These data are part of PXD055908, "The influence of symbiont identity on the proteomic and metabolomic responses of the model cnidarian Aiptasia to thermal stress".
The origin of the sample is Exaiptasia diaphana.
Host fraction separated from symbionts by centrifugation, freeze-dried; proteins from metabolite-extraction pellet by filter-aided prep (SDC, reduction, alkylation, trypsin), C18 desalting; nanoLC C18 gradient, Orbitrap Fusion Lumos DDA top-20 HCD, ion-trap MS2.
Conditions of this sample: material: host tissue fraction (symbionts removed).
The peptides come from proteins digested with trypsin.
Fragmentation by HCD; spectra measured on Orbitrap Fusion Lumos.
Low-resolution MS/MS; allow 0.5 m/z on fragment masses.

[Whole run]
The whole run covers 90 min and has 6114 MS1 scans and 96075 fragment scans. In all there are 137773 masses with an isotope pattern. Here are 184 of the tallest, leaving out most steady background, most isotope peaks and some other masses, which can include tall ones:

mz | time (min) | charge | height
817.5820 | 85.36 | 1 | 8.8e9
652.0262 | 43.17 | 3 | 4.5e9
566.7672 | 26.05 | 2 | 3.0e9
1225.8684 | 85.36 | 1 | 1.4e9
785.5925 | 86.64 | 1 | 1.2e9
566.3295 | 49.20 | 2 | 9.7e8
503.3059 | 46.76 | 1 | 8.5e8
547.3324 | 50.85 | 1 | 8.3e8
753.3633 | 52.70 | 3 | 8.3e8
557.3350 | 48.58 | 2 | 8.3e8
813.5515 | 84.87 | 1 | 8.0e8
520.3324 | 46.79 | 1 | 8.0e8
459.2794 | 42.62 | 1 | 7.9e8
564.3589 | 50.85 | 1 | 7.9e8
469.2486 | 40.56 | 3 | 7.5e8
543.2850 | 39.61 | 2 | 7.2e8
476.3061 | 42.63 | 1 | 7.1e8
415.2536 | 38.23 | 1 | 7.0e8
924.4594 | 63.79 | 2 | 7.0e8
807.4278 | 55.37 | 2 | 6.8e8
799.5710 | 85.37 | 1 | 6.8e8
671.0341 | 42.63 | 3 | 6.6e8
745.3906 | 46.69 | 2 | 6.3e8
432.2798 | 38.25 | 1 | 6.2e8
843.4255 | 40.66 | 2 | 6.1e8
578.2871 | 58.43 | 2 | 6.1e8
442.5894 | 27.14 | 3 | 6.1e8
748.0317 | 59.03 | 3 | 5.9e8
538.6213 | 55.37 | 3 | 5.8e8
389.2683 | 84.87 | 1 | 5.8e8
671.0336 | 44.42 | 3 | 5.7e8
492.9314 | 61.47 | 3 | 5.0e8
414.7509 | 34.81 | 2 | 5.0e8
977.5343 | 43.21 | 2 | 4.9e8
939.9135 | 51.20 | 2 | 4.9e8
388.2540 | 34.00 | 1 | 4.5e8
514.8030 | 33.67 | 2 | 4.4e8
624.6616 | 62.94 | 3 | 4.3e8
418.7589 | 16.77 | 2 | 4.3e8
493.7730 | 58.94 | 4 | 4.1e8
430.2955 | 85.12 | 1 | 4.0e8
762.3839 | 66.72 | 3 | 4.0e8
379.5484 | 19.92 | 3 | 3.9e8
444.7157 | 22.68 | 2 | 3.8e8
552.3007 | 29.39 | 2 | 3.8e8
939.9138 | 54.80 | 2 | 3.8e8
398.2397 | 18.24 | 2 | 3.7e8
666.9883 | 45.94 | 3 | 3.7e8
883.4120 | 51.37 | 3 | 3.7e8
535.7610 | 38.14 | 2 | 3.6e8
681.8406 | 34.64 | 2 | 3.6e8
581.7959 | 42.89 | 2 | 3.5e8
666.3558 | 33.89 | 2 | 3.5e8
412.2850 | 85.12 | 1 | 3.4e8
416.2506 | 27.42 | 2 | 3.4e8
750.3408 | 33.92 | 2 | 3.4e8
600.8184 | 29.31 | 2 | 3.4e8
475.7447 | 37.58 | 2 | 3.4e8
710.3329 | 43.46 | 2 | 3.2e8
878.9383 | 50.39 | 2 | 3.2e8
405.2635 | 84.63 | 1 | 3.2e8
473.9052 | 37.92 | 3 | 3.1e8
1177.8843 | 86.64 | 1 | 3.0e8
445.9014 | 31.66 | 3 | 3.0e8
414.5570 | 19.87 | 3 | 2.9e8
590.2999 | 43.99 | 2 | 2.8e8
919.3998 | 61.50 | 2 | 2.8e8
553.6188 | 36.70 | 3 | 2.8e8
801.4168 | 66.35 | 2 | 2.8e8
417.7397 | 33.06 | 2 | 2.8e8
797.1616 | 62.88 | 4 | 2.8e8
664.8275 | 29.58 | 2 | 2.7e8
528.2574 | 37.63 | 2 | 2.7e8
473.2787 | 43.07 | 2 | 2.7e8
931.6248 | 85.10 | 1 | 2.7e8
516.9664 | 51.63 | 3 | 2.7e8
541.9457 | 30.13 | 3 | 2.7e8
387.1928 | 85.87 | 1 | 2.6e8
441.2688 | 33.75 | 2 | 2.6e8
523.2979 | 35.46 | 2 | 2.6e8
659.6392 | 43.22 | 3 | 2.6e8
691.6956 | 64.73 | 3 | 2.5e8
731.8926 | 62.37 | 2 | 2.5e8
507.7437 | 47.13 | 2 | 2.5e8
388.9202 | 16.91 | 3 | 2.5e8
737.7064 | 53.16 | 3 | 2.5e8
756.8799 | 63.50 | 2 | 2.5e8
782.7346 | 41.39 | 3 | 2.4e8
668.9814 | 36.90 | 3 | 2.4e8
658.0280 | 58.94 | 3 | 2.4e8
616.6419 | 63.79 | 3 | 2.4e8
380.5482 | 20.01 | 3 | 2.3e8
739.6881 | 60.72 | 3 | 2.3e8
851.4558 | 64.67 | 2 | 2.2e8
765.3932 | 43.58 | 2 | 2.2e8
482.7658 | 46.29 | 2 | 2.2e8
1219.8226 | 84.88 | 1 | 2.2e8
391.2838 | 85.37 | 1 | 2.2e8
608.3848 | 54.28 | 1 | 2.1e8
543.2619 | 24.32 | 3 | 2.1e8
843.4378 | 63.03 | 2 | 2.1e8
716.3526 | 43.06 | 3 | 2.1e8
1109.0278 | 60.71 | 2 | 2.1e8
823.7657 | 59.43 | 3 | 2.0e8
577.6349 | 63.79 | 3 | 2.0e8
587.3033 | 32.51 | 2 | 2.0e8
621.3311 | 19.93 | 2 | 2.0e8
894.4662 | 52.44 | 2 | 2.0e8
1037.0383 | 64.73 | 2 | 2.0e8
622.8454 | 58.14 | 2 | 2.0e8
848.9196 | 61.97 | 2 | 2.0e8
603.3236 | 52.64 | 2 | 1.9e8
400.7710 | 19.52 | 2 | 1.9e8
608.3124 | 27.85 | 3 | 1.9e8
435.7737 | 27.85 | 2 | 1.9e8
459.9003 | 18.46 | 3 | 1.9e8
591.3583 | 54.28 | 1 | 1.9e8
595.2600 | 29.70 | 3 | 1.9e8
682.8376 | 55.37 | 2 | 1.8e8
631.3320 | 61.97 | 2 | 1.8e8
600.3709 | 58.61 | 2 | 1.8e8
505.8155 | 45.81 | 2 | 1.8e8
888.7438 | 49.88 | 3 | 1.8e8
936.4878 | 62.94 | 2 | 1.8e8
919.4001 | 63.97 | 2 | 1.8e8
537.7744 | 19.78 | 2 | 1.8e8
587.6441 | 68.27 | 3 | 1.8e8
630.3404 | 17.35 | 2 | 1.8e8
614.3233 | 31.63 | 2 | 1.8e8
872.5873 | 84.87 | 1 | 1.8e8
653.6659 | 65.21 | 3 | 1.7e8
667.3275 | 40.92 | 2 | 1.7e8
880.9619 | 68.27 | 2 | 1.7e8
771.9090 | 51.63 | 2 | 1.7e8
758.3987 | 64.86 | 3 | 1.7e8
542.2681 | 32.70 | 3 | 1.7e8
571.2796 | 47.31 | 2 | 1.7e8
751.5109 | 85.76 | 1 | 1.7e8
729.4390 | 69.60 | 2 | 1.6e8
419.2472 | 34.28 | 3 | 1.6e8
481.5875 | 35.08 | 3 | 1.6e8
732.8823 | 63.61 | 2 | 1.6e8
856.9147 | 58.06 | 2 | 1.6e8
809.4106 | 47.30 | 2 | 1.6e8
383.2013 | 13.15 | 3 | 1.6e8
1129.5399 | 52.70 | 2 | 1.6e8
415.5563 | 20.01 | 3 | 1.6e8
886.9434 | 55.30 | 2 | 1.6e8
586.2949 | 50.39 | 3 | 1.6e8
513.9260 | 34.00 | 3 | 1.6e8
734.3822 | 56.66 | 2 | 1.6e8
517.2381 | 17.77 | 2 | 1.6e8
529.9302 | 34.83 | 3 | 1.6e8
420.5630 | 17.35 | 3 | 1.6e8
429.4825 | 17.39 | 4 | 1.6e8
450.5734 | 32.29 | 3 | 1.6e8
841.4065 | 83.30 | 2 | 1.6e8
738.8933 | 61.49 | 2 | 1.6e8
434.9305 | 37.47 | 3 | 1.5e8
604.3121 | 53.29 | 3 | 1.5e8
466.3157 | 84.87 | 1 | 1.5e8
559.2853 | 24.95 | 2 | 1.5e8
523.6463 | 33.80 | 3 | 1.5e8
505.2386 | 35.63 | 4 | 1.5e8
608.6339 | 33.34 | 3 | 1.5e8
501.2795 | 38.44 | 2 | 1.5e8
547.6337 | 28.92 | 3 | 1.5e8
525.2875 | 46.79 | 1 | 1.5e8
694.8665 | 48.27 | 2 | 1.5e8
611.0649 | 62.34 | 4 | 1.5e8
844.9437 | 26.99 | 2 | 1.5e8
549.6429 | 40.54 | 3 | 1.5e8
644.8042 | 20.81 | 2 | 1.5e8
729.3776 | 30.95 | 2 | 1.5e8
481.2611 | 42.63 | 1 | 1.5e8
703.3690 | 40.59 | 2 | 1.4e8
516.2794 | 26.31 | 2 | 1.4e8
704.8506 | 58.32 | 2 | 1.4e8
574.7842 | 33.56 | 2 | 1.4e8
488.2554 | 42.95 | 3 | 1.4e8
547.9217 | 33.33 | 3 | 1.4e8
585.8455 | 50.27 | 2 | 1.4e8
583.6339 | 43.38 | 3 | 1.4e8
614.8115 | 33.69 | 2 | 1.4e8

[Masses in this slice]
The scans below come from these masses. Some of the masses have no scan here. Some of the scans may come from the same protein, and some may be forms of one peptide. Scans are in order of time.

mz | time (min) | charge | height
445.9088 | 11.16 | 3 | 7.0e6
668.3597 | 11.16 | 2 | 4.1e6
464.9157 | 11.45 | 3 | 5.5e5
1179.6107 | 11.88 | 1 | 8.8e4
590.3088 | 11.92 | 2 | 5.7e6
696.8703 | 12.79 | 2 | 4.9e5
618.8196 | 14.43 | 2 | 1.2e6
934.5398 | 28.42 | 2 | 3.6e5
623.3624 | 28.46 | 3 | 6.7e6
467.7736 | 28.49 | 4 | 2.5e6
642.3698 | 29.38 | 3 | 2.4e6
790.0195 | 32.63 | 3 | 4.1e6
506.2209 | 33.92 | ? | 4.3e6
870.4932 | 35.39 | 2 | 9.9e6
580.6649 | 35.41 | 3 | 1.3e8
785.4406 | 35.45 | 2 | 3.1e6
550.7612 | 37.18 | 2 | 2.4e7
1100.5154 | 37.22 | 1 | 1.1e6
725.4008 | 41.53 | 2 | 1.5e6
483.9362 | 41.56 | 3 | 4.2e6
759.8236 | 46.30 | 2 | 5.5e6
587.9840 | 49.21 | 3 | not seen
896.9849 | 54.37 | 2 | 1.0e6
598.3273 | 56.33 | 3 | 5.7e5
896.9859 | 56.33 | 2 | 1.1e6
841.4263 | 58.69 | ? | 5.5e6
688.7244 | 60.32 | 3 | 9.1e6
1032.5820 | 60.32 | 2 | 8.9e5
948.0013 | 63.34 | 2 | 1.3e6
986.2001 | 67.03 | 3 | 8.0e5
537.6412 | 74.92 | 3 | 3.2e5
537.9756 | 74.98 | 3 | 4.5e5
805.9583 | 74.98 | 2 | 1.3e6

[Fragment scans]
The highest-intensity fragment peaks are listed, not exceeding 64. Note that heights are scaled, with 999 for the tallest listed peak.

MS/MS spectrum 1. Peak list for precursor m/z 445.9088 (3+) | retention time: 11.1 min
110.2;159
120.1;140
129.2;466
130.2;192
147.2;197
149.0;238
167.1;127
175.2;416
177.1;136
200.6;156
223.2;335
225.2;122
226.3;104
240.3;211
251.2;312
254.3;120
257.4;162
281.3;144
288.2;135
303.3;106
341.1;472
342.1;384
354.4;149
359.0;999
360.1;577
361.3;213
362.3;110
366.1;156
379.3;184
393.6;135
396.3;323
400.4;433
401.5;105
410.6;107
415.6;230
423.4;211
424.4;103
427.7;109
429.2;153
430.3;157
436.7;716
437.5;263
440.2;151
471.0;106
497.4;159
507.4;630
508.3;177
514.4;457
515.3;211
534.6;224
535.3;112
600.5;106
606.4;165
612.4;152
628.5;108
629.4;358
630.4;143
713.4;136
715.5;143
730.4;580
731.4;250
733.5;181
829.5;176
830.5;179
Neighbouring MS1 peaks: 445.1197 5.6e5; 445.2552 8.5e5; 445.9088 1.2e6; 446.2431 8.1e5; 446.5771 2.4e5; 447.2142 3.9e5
Suggested sequence: HLQQVTDNPKR (0.99)
Protein: Uncharacterized protein (A0A913YK56)
Fragment assignments: y1 175.2 | y2 303.3 | y3 400.4 | y4 514.4 | y5 629.4 | y6 730.4 | y6(2+) 366.1 | y7 829.5 | y7(2+) 415.6 | b2 251.2 | b3 379.3 | b4 507.4 | b4(2+) 254.3 | b5 606.4 | b6(2+) 354.4 | y5-17 612.4 | y6-17 713.4 | a2 223.2 | precursor-18(3+) 440.2 | y3 13C 401.5 | b4 13C 508.3 | y4 13C 515.3 | y5 13C 630.4 | y6 13C 731.4

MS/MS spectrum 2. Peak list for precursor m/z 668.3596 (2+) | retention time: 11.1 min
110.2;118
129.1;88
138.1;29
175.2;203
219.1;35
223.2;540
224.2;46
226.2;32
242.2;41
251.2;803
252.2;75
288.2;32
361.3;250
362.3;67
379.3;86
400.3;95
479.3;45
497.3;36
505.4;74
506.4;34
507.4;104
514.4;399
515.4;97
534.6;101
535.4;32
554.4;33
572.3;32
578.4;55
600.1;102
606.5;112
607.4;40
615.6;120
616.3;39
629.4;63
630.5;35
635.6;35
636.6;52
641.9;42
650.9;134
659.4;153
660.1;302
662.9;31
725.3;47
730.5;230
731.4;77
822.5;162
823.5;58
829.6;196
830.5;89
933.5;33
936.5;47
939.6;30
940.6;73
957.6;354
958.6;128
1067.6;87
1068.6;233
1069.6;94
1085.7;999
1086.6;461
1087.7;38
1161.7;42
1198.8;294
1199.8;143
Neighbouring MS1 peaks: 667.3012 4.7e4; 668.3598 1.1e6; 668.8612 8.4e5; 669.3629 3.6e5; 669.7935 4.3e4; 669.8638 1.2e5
Same neutral mass as scan 1, in a different charge state and at about the same time. Shared peaks include that scan's b4, b5, y1, y3, y4, y5, y6 and y7.
Suggested sequence: HLQQVTDNPKR (0.99)
Protein: Uncharacterized protein (A0A913YK56)
Fragment assignments: y1 175.2 | y3 400.3 | y4 514.4 | y5 629.4 | y6 730.5 | y7 829.6 | y8 957.6 | y9 1085.7 | y10 1198.8 | y10(2+) 600.1 | b2 251.2 | b3 379.3 | b4 507.4 | b5 606.5 | b7 822.5 | b8 936.5 | b10 1161.7 | y4-17 497.3 | y8-18 939.6 | y8-17 940.6 | y9-18 1067.6 | y9-17 1068.6 | y9-18(2+) 534.6 | b3-18 361.3 | a2 223.2 | a5 578.4 | precursor-18(2+) 659.4 | y4 13C 515.4 | b5 13C 607.4 | y6 13C 731.4 | b7 13C 823.5 | y7 13C 830.5 | y8 13C 958.6 | y9-17 13C 1069.6 | y9 13C 1086.6 | y10 13C 1199.8

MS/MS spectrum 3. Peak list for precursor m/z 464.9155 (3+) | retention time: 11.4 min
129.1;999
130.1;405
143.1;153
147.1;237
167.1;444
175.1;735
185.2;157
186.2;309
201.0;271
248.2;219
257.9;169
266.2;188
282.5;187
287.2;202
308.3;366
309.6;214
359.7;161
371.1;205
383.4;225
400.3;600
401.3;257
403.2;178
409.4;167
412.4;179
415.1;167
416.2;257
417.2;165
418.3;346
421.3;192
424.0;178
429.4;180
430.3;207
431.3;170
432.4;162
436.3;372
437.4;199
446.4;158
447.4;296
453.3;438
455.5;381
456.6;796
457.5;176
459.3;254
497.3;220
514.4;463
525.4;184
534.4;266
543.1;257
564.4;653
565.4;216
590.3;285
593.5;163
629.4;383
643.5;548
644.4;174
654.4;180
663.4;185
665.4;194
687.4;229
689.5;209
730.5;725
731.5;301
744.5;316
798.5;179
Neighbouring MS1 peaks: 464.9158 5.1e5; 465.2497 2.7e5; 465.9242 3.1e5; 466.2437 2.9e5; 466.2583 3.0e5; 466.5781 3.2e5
Suggested sequence: H[+57.0215]LQQVTDNPKR (0.45); alternatively [+57.0215]-HLQQVTDNPKR (0.30)
The fragments leave the site open.
Protein: Uncharacterized protein (A0A913YK56), if the peptide is right
Fragment assignments for the leading candidate: y1 175.1 | y3 400.3 | y4 514.4 | y4(2+) 257.9 | y5 629.4 | y6 730.5 | b2 308.3 | b3 436.3 | b4 564.4 | b5 663.4 | b3-18 418.3 | a1 167.1 | b8(2+) or y4-17 497.3 | b4 13C 565.4 | y6 13C 731.5

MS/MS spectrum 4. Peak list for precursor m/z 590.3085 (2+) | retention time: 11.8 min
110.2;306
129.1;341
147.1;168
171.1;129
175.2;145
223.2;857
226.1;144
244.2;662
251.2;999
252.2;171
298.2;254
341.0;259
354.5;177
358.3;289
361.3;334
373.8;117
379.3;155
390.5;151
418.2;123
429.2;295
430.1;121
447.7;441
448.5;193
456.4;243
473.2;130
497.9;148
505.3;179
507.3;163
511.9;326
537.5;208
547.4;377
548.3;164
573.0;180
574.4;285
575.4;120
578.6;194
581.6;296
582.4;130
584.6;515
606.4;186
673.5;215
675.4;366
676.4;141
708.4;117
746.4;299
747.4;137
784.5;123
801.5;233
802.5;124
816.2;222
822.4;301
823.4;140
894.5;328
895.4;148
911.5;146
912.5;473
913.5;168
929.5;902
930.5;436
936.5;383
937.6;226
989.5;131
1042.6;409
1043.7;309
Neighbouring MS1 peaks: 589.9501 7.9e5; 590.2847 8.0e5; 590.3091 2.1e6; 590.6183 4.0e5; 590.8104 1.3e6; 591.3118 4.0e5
Against scan 1, the neutral mass is about 156.10 Da lighter. Shared peaks include that scan's b2, b3, b4 and b5. Moved by the same mass: scan 1's y2 to 147.1 (y1 here), y3 to 244.2 (y2 here), y4 to 358.3 (y3 here), y5 to 473.2 (y4 here), y6 to 574.4 (y5 here).
Suggested sequence: HLQQVTDNPK (0.99)
Protein: Uncharacterized protein (A0A913YK56)
Fragment assignments: y1 147.1 | y2 244.2 | y3 358.3 | y4 473.2 | y5 574.4 | y6 673.5 | y7 801.5 | y8 929.5 | y9 1042.6 | b2 251.2 | b3 379.3 | b4 507.3 | b5 606.4 | b7 822.4 | b8 936.5 | y1-18 129.1 | y2-18 226.1 | y8-18 911.5 | b3-18 361.3 | a2 223.2 | precursor-18(2+) 581.6 | y5 13C 575.4 | y7 13C 802.5 | b7 13C 823.4 | y8 13C 930.5 | b8 13C 937.6 | y9 13C 1043.7

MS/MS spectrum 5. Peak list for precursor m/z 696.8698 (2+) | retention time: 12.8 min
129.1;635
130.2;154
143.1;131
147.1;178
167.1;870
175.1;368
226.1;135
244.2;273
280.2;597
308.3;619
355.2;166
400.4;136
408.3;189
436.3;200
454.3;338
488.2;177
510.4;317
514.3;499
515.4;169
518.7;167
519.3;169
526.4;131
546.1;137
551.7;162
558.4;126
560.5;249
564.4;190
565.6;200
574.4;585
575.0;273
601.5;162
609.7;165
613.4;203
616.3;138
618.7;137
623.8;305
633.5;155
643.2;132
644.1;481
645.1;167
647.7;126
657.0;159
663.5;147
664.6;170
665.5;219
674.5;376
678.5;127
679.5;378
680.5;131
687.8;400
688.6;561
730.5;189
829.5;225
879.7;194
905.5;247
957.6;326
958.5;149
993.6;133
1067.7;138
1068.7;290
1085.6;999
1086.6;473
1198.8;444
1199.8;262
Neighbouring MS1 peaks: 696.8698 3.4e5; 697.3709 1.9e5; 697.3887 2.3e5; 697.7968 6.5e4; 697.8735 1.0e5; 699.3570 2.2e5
Against scan 2, this peptide measures about 57.02 Da heavier. The peaks in common include that scan's y1, y3, y4, y6, y7, y8, y9 and y10. Moved by the same mass: scan 2's b2 to 308.3, b3 to 436.3, b4 to 564.4, b5 to 663.5, b8 to 993.6.
Suggested sequence: H[+57.0215]LQQVTDNPKR (0.80); alternatively [+57.0215]-HLQQVTDNPKR (0.10)
The fragments leave the site open.
Protein: Uncharacterized protein (A0A913YK56)
Fragment assignments for the leading candidate: y1 175.1 | y3 400.4 | y4 514.3 | y6 730.5 | y7 829.5 | y8 957.6 | y9 1085.6 | y10 1198.8 | b2 308.3 | b3 436.3 | b4 564.4 | b5 663.5 | b8 993.6 | b9(2+) 546.1 | a1 167.1 | a2 280.2 | a3 408.3 | precursor-18(2+) 687.8 | y4 13C 515.4 | y8 13C 958.5 | y9 13C 1086.6 | y10 13C 1199.8

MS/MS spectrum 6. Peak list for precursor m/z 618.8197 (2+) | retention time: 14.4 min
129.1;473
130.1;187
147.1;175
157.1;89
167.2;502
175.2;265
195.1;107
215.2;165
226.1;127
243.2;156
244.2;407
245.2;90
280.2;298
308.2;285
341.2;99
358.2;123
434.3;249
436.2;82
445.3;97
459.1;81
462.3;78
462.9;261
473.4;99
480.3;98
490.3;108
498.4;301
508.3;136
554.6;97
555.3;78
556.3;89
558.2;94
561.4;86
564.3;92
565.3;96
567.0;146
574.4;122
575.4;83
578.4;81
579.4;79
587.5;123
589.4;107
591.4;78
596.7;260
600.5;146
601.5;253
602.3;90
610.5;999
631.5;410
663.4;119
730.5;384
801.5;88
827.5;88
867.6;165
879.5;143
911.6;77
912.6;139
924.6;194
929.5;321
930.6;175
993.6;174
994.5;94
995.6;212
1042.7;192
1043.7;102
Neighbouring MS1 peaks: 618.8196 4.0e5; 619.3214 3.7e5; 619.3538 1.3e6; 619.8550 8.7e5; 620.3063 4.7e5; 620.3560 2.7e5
Compared with scan 4, the neutral mass is about 57.02 Da heavier. Shared peaks include scan 4's y1, y2, y3, y4, y5, y7, y8 and y9. Shifted by that mass: scan 4's b2 to 308.2, b3 to 436.2, b4 to 564.3, b5 to 663.4, b7 to 879.5.
Suggested sequence: H[+57.0215]LQQVTDNPK (0.70); alternatively [+57.0215]-HLQQVTDNPK (0.20)
The fragments leave the site open.
Protein: Uncharacterized protein (A0A913YK56)
Fragment assignments for the leading candidate: y1 147.1 | y2 244.2 | y3 358.2 | y4 473.4 | y5 574.4 | y7 801.5 | y8 929.5 | y9 1042.7 | b2 308.2 | b3 436.2 | b4 564.3 | b5 663.4 | b7 879.5 | b8 993.6 | y1-18 129.1 | y2-18 226.1 | y3-17 341.2 | y5-18 556.3 | y8-18 911.6 | a1 167.2 | a2 280.2 | y8 13C 930.6 | b8 13C 994.5 | y9 13C 1043.7

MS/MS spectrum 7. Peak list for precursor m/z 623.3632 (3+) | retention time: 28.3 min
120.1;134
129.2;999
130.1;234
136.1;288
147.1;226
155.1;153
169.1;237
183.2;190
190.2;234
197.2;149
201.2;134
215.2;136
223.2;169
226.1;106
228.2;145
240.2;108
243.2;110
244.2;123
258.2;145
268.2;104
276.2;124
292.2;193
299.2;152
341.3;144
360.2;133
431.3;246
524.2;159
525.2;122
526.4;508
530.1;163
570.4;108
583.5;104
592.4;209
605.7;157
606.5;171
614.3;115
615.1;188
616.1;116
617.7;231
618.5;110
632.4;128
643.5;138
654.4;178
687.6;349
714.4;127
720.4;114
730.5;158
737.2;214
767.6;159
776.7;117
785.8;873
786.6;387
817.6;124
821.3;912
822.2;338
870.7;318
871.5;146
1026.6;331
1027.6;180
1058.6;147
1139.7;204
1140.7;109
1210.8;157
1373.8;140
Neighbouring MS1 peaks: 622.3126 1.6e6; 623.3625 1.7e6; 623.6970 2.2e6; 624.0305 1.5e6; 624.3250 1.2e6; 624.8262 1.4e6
Suggested sequence: KVAPVYAIGVRPNVQEK (0.99)
Protein: Uncharacterized protein (A0A913YK56)
Fragment assignments: y1 147.1 | y2 276.2 | y6 714.4 | y9 1026.6 | y10 1139.7 | y10(2+) 570.4 | y11 1210.8 | y12 1373.8 | y12(2+) 687.6 | y13(2+) 737.2 | y14(2+) 785.8 | y14(3+) 524.2 | y15(2+) 821.3 | b2 228.2 | b3 299.2 | y1-18 129.2 | y2-18 258.2 | y14-18(2+) 776.7 | y16(2+) or y7 870.7 | imm. Y 136.1 | y9 13C 1027.6 | y10 13C 1140.7

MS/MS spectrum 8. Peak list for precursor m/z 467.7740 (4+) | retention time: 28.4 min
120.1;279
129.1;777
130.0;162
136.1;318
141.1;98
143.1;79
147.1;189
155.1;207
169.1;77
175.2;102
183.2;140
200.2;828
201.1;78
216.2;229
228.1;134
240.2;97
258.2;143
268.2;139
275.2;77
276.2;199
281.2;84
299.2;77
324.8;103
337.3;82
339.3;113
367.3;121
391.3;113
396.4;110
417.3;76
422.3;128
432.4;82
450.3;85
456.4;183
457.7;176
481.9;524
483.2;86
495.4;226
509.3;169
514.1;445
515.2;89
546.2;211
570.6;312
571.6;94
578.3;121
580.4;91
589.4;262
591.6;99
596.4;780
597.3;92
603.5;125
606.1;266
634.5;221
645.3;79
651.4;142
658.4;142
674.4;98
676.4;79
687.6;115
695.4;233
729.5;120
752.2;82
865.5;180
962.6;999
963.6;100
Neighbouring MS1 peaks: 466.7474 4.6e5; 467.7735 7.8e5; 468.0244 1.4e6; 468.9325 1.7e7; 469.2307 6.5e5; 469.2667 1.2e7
Same neutral mass as scan 7, at another charge and at about the same time. The peaks in common include that scan's b2, b3, y1, y2, y10(2+) and y12(2+).
Suggested sequence: KVAPVYAIGVRPNVQEK (0.99)
Protein: Uncharacterized protein (A0A913YK56)
Fragment assignments: y1 147.1 | y2 276.2 | y9(2+) 514.1 | y10(2+) 570.6 | y11(2+) 606.1 | y12(2+) 687.6 | b2 228.1 | b3 299.2 | b4 396.4 | b5 495.4 | b6 658.4 | b7 729.5 | b9(2+) 450.3 | b11(2+) 578.3 | y1-18 129.1 | y2-18 258.2 | b3-18 281.2 | a2 200.2 | imm. Y 136.1

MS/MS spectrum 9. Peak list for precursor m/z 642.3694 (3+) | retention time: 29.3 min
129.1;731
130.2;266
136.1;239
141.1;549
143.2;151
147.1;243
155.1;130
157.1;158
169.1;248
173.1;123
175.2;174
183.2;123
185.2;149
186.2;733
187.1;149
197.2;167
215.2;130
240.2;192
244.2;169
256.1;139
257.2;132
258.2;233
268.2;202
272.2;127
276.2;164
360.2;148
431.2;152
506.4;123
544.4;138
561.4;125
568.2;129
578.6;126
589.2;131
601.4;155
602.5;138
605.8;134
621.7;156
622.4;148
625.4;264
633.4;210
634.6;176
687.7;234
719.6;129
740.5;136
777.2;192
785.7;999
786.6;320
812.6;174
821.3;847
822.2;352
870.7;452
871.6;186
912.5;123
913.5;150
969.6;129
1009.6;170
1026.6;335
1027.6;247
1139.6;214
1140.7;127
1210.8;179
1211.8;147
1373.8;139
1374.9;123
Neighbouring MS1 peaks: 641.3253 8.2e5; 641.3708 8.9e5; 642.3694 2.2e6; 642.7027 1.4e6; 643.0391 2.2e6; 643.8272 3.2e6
Relative to scan 7, the neutral mass is about 57.02 Da heavier. Recurring here: that scan's y2, y9, y10, y11, y12, y12(2+), y14(2+) and y15(2+).
Suggested sequence: [+57.0215]-KVAPVYAIGVRPNVQEK (0.85)
Protein: Uncharacterized protein (A0A913YK56)
Fragment assignments: y1 147.1 | y2 276.2 | y8 969.6 | y9 1026.6 | y10 1139.6 | y11 1210.8 | y12 1373.8 | y12(2+) 687.7 | y14(2+) 785.7 | y15(2+) 821.3 | b1 186.2 | b2(2+) 143.2 | y1-18 129.1 | y2-18 258.2 | y16(2+) or y7 870.7 | imm. Y 136.1 | y9 13C 1027.6 | y10 13C 1140.7 | y12 13C 1374.9

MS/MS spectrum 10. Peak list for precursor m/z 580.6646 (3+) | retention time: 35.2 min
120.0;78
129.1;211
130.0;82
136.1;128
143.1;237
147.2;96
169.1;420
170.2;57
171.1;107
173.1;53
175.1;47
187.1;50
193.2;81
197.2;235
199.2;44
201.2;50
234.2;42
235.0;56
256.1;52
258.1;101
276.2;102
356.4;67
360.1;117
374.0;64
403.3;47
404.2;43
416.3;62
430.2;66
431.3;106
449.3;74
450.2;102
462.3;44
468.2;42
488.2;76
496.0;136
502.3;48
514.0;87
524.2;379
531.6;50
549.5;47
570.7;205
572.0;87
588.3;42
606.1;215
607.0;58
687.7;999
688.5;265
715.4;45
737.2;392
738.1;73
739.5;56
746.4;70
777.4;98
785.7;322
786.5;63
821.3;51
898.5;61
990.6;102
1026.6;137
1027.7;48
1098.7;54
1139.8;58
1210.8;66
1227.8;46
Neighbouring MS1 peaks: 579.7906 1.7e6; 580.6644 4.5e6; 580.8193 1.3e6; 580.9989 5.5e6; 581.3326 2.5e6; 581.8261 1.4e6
Relative to scan 8, this peptide measures about 128.09 Da lighter. Shared peaks include scan 8's y1, y2, y10(2+), y11(2+) and y12(2+). Moved by the same mass: that scan's b3 to 171.1 (b2 here).
Suggested sequence: VAPVYAIGVRPNVQEK (0.99)
Protein: Uncharacterized protein (A0A913YK56)
Fragment assignments: y1 147.2 | y2 276.2 | y10 1139.8 | y10(2+) 570.7 | y11 1210.8 | y11(2+) 606.1 | y12(2+) 687.7 | y13(2+) 737.2 | y14(2+) 785.7 | y14(3+) 524.2 | b2 171.1 | y1-18 129.1 | y2-18 258.1 | a2 143.1 | a5 502.3 | y9(2+) or b10(2+) 514.0 | y9 or b10 1026.6 | imm. Y 136.1

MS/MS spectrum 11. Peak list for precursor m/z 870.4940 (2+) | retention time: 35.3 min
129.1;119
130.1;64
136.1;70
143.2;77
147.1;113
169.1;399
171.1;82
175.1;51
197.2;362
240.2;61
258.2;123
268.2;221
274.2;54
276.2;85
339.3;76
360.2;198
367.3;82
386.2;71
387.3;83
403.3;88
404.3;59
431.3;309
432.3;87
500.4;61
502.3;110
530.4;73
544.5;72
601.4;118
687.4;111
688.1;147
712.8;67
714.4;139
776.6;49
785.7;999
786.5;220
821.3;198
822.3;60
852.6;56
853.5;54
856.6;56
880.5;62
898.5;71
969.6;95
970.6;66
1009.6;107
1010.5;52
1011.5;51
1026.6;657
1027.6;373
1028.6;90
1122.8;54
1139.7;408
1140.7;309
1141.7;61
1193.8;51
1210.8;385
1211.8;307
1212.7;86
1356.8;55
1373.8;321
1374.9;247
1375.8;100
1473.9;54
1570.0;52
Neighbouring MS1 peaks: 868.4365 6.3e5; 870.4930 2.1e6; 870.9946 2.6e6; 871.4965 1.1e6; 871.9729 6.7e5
The same neutral mass as scan 10, at another charge and at about the same time. Recurring here: scan 10's b2, y1, y2, y10, y11, y12(2+) and y14(2+).
Suggested sequence: VAPVYAIGVRPNVQEK (0.99)
Protein: Uncharacterized protein (A0A913YK56)
Fragment assignments: y1 147.1 | y2 276.2 | y3 404.3 | y8 969.6 | y9 1026.6 | y10 1139.7 | y11 1210.8 | y12 1373.8 | y12(2+) 687.4 | y14 1570.0 | y14(2+) 785.7 | y15(2+) 821.3 | b2 171.1 | b3 268.2 | b4 367.3 | b5 530.4 | b6 601.4 | y1-18 129.1 | y2-18 258.2 | y3-18 386.2 | y3-17 387.3 | y10-17 1122.8 | y11-17 1193.8 | y12-17 1356.8 | y14-18(2+) 776.6 | a2 143.2 | a3 240.2 | a4 339.3 | a5 502.3 | y6 or b7 714.4 | b10-17 or y9-17 1009.6 | imm. Y 136.1 | y8 13C 970.6 | y9 13C 1027.6 | y10 13C 1140.7 | y11 13C 1211.8 | y12 13C 1374.9

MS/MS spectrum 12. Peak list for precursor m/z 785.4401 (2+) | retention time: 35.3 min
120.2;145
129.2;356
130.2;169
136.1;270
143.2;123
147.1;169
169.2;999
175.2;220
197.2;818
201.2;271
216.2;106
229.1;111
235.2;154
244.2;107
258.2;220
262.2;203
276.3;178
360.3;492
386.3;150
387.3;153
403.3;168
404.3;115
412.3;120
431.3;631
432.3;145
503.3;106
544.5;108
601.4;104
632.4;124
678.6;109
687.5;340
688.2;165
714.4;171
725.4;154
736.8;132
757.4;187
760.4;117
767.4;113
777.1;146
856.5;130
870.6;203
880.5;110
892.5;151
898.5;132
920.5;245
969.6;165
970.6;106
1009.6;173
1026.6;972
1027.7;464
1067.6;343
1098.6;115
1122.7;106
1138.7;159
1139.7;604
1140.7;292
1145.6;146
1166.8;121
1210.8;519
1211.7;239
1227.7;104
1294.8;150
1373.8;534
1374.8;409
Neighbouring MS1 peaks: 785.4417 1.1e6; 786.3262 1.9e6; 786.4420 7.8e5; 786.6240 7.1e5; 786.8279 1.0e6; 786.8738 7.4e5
Against scan 10, the neutral mass is about 170.11 Da lighter. Shared peaks include that scan's y1, y2, y10, y11 and y12(2+).
Suggested sequence: PVYAIGVRPNVQEK (0.99)
Protein: Uncharacterized protein (A0A913YK56)
Fragment assignments: y1 147.1 | y2 276.3 | y3 404.3 | y4 503.3 | y6 714.4 | y7 870.6 | y8 969.6 | y9 1026.6 | y10 1139.7 | y11 1210.8 | y12 1373.8 | y12(2+) 687.5 | b2 197.2 | b3 360.3 | b4 431.3 | b5 544.5 | b6 601.4 | b8 856.5 | b10 1067.6 | b11 1166.8 | b12 1294.8 | y1-18 129.2 | y2-18 258.2 | y3-18 386.3 | y3-17 387.3 | y9-17 1009.6 | y10-17 1122.7 | a2 169.2 | a4 403.3 | a11 1138.7 | imm. Y 136.1 | b4 13C 432.3 | y8 13C 970.6 | y9 13C 1027.7 | y10 13C 1140.7 | y11 13C 1211.7 | y12 13C 1374.8

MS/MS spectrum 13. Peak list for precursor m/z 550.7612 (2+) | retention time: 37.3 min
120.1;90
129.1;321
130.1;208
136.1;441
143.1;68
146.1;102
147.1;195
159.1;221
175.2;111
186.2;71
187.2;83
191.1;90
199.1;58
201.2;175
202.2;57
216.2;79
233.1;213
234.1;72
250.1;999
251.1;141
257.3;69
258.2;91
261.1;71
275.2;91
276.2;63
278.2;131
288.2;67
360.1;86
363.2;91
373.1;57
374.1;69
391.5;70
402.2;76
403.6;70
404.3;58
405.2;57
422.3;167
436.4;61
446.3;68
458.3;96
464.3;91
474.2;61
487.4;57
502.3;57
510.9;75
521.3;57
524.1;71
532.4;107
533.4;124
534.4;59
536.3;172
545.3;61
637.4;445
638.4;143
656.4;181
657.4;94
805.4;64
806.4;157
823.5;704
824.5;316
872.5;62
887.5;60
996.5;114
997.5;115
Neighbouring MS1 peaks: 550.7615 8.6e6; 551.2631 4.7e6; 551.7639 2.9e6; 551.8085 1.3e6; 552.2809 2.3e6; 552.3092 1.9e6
Suggested sequence: NYWTNFQK (0.99)
Protein: Uncharacterized protein (A0A913YK56)
Fragment assignments: y1 147.1 | y2 275.2 | y3 422.3 | y4 536.3 | y5 637.4 | y6 823.5 | b2 278.2 | b3 464.3 | y1-18 129.1 | y2-18 257.3 | y2-17 258.2 | y3-18 404.3 | y6-18 805.4 | y6-17 806.4 | b2-17 261.1 | b3-18 446.3 | a2 250.1 | a3 436.4 | imm. F 120.1 | imm. Y 136.1 | imm. W 159.1 | y5 13C 638.4 | y6 13C 824.5

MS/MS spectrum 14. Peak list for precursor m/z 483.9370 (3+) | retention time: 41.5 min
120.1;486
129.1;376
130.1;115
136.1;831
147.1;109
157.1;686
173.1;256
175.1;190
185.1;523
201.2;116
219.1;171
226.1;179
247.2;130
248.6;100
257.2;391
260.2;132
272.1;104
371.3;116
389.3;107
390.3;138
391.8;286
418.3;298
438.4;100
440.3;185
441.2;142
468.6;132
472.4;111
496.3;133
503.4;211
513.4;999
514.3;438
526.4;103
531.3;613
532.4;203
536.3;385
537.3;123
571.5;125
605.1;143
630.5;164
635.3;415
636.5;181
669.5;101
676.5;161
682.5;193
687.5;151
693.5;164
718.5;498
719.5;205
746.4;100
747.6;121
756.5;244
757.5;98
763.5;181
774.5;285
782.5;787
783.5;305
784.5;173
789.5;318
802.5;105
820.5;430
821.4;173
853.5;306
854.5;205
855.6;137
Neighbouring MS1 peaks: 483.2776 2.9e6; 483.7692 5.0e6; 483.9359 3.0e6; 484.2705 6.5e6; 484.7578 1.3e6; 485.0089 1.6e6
Suggested sequence: RNFLVGSYPQLR (0.99)
Protein: Uncharacterized protein (A0A913YK56)
Fragment assignments: y1 175.1 | y4 513.4 | y5 676.5 | y6 763.5 | y7 820.5 | b3 418.3 | b4 531.3 | b5 630.5 | b6 687.5 | b7 774.5 | y1-18 157.1 | b7-18 756.5 | a1 129.1 | a3 390.3 | a4 503.4 | imm. F 120.1 | imm. Y 136.1 | y4 13C 514.3 | b4 13C 532.4 | b7-18 13C 757.5 | y7 13C 821.4

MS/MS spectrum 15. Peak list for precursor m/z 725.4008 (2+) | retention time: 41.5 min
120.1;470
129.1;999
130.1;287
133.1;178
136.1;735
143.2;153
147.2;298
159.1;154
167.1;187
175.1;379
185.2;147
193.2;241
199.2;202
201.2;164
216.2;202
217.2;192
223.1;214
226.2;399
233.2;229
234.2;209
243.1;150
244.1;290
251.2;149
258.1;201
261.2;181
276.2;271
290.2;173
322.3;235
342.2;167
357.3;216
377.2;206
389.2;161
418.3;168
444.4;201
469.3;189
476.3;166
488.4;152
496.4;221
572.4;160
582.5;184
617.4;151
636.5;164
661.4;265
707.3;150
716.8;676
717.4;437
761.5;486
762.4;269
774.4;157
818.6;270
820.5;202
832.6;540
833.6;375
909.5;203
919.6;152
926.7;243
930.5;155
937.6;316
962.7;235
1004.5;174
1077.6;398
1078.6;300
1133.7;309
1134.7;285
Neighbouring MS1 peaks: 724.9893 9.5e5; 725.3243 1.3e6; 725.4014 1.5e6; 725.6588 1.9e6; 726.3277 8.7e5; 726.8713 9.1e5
Same neutral mass as scan 14, at another charge and at about the same time. Shared peaks include scan 14's b3, b7, y1 and y7.
Suggested sequence: RNFLVGSYPQLR (0.95)
Protein: Uncharacterized protein (A0A913YK56)
Fragment assignments: y1 175.1 | y7 820.5 | b3 418.3 | b7 774.4 | b8 937.6 | a1 129.1 | a2 243.1 | y8 or b8-18 919.6 | precursor-18(2+) 716.8 | imm. F 120.1 | imm. Y 136.1

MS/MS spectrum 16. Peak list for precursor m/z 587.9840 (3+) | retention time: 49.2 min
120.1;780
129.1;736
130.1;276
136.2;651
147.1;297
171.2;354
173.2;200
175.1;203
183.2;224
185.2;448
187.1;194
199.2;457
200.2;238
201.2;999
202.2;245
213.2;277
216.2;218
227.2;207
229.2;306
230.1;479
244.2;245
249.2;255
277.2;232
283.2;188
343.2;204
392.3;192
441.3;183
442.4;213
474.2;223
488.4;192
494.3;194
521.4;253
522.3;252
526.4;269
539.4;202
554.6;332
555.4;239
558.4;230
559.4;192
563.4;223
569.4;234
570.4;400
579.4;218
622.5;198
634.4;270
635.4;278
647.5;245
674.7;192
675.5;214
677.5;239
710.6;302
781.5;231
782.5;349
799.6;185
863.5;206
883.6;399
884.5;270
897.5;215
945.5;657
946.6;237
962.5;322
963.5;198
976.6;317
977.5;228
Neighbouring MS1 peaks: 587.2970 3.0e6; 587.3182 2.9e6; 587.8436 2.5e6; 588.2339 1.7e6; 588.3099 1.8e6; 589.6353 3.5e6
Suggested sequence: DNLASYSKPLGQDILK (0.95)
Protein: Uncharacterized protein (A0A913YK56)
Fragment assignments: y1 147.1 | y3(2+) 187.1 | y4 488.4 | y8 883.6 | y8(2+) 442.4 | y13(2+) 710.6 | y13(3+) 474.2 | b2 230.1 | b3 343.2 | b9 976.6 | y1-18 129.1 | b15-18(2+) 799.6 | imm. Y 136.2 | y8 13C 884.5 | b9 13C 977.5

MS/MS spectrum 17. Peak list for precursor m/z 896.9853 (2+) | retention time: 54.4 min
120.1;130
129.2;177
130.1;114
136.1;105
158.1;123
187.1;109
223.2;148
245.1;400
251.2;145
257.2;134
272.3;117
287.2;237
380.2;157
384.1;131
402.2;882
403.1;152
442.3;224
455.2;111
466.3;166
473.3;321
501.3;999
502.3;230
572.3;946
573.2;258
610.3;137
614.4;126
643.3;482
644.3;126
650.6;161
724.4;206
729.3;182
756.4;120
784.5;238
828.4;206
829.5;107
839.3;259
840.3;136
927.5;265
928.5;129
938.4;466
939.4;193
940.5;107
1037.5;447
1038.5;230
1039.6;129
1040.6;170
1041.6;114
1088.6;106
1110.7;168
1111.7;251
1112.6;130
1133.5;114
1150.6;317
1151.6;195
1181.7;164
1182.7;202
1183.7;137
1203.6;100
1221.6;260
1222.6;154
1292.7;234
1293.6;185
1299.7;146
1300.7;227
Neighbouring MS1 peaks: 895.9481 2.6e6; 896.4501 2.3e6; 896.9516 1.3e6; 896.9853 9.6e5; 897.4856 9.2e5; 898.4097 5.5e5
Suggested sequence: GAQLNQANVLGAVDGIPR (0.90)
Protein: Uncharacterized protein (A0A913YK56)
Fragment assignments: y2 272.3 | y4 442.3 | y8 784.5 | y11 1110.7 | y12 1181.7 | b2 129.2 | b3 257.2 | y1-17 158.1 | y13-17 1292.7 | b5-18 466.3 | y13-17 13C 1293.6

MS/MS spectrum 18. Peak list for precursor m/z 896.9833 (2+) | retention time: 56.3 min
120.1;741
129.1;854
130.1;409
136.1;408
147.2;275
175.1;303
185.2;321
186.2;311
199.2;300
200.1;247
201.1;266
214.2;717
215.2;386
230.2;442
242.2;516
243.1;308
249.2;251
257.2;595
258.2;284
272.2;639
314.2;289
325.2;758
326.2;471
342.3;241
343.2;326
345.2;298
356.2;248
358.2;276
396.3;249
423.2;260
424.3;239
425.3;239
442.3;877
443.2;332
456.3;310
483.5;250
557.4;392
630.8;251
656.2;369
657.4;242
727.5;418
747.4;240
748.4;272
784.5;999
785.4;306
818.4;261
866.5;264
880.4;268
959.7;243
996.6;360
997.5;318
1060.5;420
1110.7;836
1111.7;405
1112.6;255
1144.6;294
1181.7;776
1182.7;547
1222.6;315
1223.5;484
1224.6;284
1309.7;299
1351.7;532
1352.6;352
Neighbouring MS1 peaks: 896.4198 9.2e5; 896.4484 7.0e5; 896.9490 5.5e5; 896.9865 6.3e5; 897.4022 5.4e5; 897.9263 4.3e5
The same precursor as scan 17, but 2 min later. Shared peaks include scan 17's b2, b3, y2, y4, y8, y11 and y12.
Suggested sequence: GAQLNQANVLGAVDGIPR (0.99)
Protein: Uncharacterized protein (A0A913YK56)
Fragment assignments: y1 175.1 | y2 272.2 | y4 442.3 | y5 557.4 | y7 727.5 | y8 784.5 | y10 996.6 | y11 1110.7 | y12 1181.7 | y13 1309.7 | b2 129.1 | b3 257.2 | b14 1351.7 | y4-17 425.3 | y9-17 880.4 | a4 342.3 | a5 456.3 | y4 13C 443.2 | y8 13C 785.4 | y11 13C 1111.7 | y12 13C 1182.7 | b14 13C 1352.6

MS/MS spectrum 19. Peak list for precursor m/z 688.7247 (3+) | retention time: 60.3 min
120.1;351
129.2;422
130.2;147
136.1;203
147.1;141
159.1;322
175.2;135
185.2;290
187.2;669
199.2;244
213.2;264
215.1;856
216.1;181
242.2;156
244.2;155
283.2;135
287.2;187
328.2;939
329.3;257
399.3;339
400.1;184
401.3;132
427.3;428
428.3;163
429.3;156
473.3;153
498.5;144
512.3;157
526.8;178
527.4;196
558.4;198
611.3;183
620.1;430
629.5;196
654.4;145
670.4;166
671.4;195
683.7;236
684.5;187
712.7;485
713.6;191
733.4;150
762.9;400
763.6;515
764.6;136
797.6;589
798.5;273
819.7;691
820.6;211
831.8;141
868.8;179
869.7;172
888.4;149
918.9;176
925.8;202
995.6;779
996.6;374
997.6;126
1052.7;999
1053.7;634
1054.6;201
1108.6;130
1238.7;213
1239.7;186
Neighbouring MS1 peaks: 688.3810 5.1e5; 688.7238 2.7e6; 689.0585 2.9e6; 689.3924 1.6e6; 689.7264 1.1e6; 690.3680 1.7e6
Suggested sequence: DVLVITGGAWGPTPAAAALRK (0.99)
Protein: Uncharacterized protein (A0A913YK56)
Fragment assignments: y1 147.1 | y4(2+) 244.2 | y5 558.4 | y6 629.5 | y8 797.6 | y10 995.6 | y10(2+) 498.5 | y11 1052.7 | y12 1238.7 | y12(2+) 620.1 | y15(2+) 712.7 | y16(2+) 762.9 | y17(2+) 819.7 | y19(2+) 925.8 | b2 215.1 | b3 328.2 | b4 427.3 | y1-18 129.2 | a2 187.2 | imm. W 159.1 | b4 13C 428.3 | y8 13C 798.5 | y10 13C 996.6 | y11 13C 1053.7 | y12 13C 1239.7

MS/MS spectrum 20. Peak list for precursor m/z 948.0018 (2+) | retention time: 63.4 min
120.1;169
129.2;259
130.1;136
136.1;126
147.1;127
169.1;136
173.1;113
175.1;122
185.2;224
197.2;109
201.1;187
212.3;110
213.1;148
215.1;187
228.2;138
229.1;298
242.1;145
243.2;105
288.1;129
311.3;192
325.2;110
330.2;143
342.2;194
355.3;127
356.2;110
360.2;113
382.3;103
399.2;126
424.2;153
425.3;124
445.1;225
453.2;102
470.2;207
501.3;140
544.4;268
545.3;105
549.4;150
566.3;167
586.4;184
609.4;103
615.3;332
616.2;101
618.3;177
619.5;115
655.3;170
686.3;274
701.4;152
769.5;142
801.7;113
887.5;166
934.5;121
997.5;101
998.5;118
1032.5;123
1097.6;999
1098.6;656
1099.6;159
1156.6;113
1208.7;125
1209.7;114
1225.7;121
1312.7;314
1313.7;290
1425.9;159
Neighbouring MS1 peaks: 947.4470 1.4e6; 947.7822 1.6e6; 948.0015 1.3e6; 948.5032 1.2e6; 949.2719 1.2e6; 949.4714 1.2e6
Suggested sequence: NNLGALSQPLADDILQGR (0.99)
Protein: Uncharacterized protein (A0A913YK56)
Fragment assignments: y1 175.1 | y3 360.2 | y5 586.4 | y6 701.4 | y8 887.5 | y10 1097.6 | y10(2+) 549.4 | y11 1225.7 | y12 1312.7 | y13 1425.9 | b2 229.1 | b3 342.2 | b4 399.2 | b5 470.2 | y2-17 215.1 | y11-17 1208.7 | b3-17 325.2 | b4-17 382.3 | b5-17 453.2 | b6-17 566.3 | a2 201.1 | y10 13C 1098.6 | y11-17 13C 1209.7 | y12 13C 1313.7

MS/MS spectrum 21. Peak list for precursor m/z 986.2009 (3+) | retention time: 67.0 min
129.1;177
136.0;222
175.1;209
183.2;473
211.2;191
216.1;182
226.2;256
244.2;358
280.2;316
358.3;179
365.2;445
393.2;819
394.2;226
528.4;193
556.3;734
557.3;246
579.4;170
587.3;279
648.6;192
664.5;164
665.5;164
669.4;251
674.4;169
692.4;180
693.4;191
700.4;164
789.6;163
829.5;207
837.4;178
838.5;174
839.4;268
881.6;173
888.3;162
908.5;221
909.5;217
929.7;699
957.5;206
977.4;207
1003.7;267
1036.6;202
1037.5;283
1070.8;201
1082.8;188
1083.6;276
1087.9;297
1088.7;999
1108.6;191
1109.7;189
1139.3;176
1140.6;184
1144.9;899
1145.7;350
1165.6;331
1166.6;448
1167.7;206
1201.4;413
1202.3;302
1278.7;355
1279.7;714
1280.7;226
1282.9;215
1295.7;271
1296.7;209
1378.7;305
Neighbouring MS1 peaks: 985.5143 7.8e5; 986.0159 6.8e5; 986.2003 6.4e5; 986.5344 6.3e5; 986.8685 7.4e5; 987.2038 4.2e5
Suggested sequence: [-17.0265]-QAPIYIIGIRPQAQEPQLQEITQNPK (0.99)
Protein: Uncharacterized protein (A0A913YK56)
Fragment assignments: y2 244.2 | y3 358.3 | y5 587.3 | y6 700.4 | y7 829.5 | y8 957.5 | y11 1295.7 | y11(2+) 648.6 | y20(2+) 1144.9 | y21(2+) 1201.4 | y22(2+) 1282.9 | b2 183.2 | b3 280.2 | b4 393.2 | b5 556.3 | b6 669.4 | b8 839.4 | b10 1108.6 | y1-18 129.1 | y2-18 226.2 | y11-17 1278.7 | a4 365.2 | imm. Y 136.0 | b4 13C 394.2 | b5 13C 557.3 | y11 13C 1296.7

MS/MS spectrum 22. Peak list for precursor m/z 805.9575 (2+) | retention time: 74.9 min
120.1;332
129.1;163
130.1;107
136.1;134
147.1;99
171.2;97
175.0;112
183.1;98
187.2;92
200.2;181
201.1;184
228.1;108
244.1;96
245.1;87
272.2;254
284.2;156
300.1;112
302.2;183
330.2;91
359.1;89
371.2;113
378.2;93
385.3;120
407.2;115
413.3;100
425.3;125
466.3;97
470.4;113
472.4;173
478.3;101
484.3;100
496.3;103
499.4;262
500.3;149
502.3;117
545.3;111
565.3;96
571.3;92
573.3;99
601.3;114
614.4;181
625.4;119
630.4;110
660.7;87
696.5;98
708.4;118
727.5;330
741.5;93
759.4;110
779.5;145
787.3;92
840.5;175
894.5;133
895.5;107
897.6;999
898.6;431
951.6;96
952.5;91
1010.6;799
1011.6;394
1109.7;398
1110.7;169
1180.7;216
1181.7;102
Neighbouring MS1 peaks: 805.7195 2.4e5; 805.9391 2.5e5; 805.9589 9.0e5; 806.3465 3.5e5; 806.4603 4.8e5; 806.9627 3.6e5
Suggested sequence: LSTEAVLGLLDNIPR (0.99)
Protein: Uncharacterized protein (A0A913YK56)
Fragment assignments: y1 175.0 | y2 272.2 | y3 385.3 | y4 499.4 | y5 614.4 | y6 727.5 | y7 840.5 | y8 897.6 | y9 1010.6 | y10 1109.7 | y11 1180.7 | b2 201.1 | b3 302.2 | b5 502.3 | b6 601.3 | b2-18 183.1 | b3-18 284.2 | b4-18 413.3 | b5-18 484.3 | a6 573.3 | y8 13C 898.6 | y9 13C 1011.6 | y10 13C 1110.7 | y11 13C 1181.7

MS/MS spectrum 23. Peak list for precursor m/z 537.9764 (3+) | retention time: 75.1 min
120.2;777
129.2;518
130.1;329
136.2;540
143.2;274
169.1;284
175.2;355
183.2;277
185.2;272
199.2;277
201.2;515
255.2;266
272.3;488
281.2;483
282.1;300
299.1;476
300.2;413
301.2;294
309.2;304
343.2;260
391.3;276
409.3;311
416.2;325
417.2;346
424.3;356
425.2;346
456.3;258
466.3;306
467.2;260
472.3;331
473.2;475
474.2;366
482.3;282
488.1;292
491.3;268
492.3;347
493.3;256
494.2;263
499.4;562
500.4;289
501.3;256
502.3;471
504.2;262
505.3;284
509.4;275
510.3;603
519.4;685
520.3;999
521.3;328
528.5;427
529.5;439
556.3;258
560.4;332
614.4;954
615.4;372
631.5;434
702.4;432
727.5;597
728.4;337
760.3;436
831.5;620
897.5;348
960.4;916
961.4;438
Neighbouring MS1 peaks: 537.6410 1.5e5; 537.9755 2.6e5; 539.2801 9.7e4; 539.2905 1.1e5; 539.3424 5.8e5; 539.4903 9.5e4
Suggested sequence: LSTEAVLGLLDNIPR selected as M+1 (0.99)
Protein: Uncharacterized protein (A0A913YK56)
Fragment assignments: y1 175.2 | y2 272.3 | y4 499.4 | y5 614.4 | y6 727.5 | y8 897.5 | b2 201.2 | b5 502.3 | y2-17 255.2 | y4-17 482.3 | b2-18 183.2 | y5 13C 615.4 | y6 13C 728.4

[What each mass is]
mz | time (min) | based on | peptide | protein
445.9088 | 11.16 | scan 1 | HLQQVTDNPKR | Uncharacterized protein (A0A913YK56)
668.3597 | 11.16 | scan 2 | HLQQVTDNPKR | Uncharacterized protein (A0A913YK56)
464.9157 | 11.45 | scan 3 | H[+57.0215]LQQVTDNPKR (only a guess) | Uncharacterized protein (A0A913YK56), if the peptide is right
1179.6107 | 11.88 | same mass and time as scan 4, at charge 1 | HLQQVTDNPK | Uncharacterized protein (A0A913YK56)
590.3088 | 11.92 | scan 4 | HLQQVTDNPK | Uncharacterized protein (A0A913YK56)
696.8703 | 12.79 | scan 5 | H[+57.0215]LQQVTDNPKR (site uncertain) | Uncharacterized protein (A0A913YK56)
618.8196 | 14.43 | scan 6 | H[+57.0215]LQQVTDNPK (site uncertain) | Uncharacterized protein (A0A913YK56)
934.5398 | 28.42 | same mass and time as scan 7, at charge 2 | KVAPVYAIGVRPNVQEK | Uncharacterized protein (A0A913YK56)
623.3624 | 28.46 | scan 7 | KVAPVYAIGVRPNVQEK | Uncharacterized protein (A0A913YK56)
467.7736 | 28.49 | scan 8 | KVAPVYAIGVRPNVQEK | Uncharacterized protein (A0A913YK56)
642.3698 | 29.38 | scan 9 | [+57.0215]-KVAPVYAIGVRPNVQEK | Uncharacterized protein (A0A913YK56)
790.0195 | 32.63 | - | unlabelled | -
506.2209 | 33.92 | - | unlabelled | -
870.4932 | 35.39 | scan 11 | VAPVYAIGVRPNVQEK | Uncharacterized protein (A0A913YK56)
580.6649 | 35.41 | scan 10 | VAPVYAIGVRPNVQEK | Uncharacterized protein (A0A913YK56)
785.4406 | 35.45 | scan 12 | PVYAIGVRPNVQEK | Uncharacterized protein (A0A913YK56)
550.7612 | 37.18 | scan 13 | NYWTNFQK | Uncharacterized protein (A0A913YK56)
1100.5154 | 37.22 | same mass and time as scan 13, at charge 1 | NYWTNFQK | Uncharacterized protein (A0A913YK56)
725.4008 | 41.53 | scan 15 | RNFLVGSYPQLR | Uncharacterized protein (A0A913YK56)
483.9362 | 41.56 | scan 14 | RNFLVGSYPQLR | Uncharacterized protein (A0A913YK56)
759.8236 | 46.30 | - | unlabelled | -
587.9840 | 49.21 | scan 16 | DNLASYSKPLGQDILK | Uncharacterized protein (A0A913YK56)
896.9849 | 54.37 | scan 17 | GAQLNQANVLGAVDGIPR | Uncharacterized protein (A0A913YK56)
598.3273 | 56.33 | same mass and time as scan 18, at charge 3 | GAQLNQANVLGAVDGIPR | Uncharacterized protein (A0A913YK56)
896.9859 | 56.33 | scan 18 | GAQLNQANVLGAVDGIPR | Uncharacterized protein (A0A913YK56)
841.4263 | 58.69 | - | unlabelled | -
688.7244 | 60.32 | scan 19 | DVLVITGGAWGPTPAAAALRK | Uncharacterized protein (A0A913YK56)
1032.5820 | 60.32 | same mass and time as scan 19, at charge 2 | DVLVITGGAWGPTPAAAALRK | Uncharacterized protein (A0A913YK56)
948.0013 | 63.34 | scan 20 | NNLGALSQPLADDILQGR | Uncharacterized protein (A0A913YK56)
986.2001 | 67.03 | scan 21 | [-17.0265]-QAPIYIIGIRPQAQEPQLQEITQNPK | Uncharacterized protein (A0A913YK56)
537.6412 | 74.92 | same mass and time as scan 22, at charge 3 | LSTEAVLGLLDNIPR | Uncharacterized protein (A0A913YK56)
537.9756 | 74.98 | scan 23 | LSTEAVLGLLDNIPR selected as M+1 | Uncharacterized protein (A0A913YK56)
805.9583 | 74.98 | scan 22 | LSTEAVLGLLDNIPR | Uncharacterized protein (A0A913YK56)

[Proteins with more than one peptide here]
- Scans 1, 2, 4, 5, 6, 7, 8, 9, 10, 11, 12, 13, 14, 15, 16, 17, 18, 19, 20, 21, 22 and 23: 13 peptides of Uncharacterized protein (A0A913YK56). These scans cover residues 8280-8346, 8617-8631, 8728-8745, 8881-8906, 9119-9134 and 9391-9408 of its 11210 residues. Scan 3 may belong here too.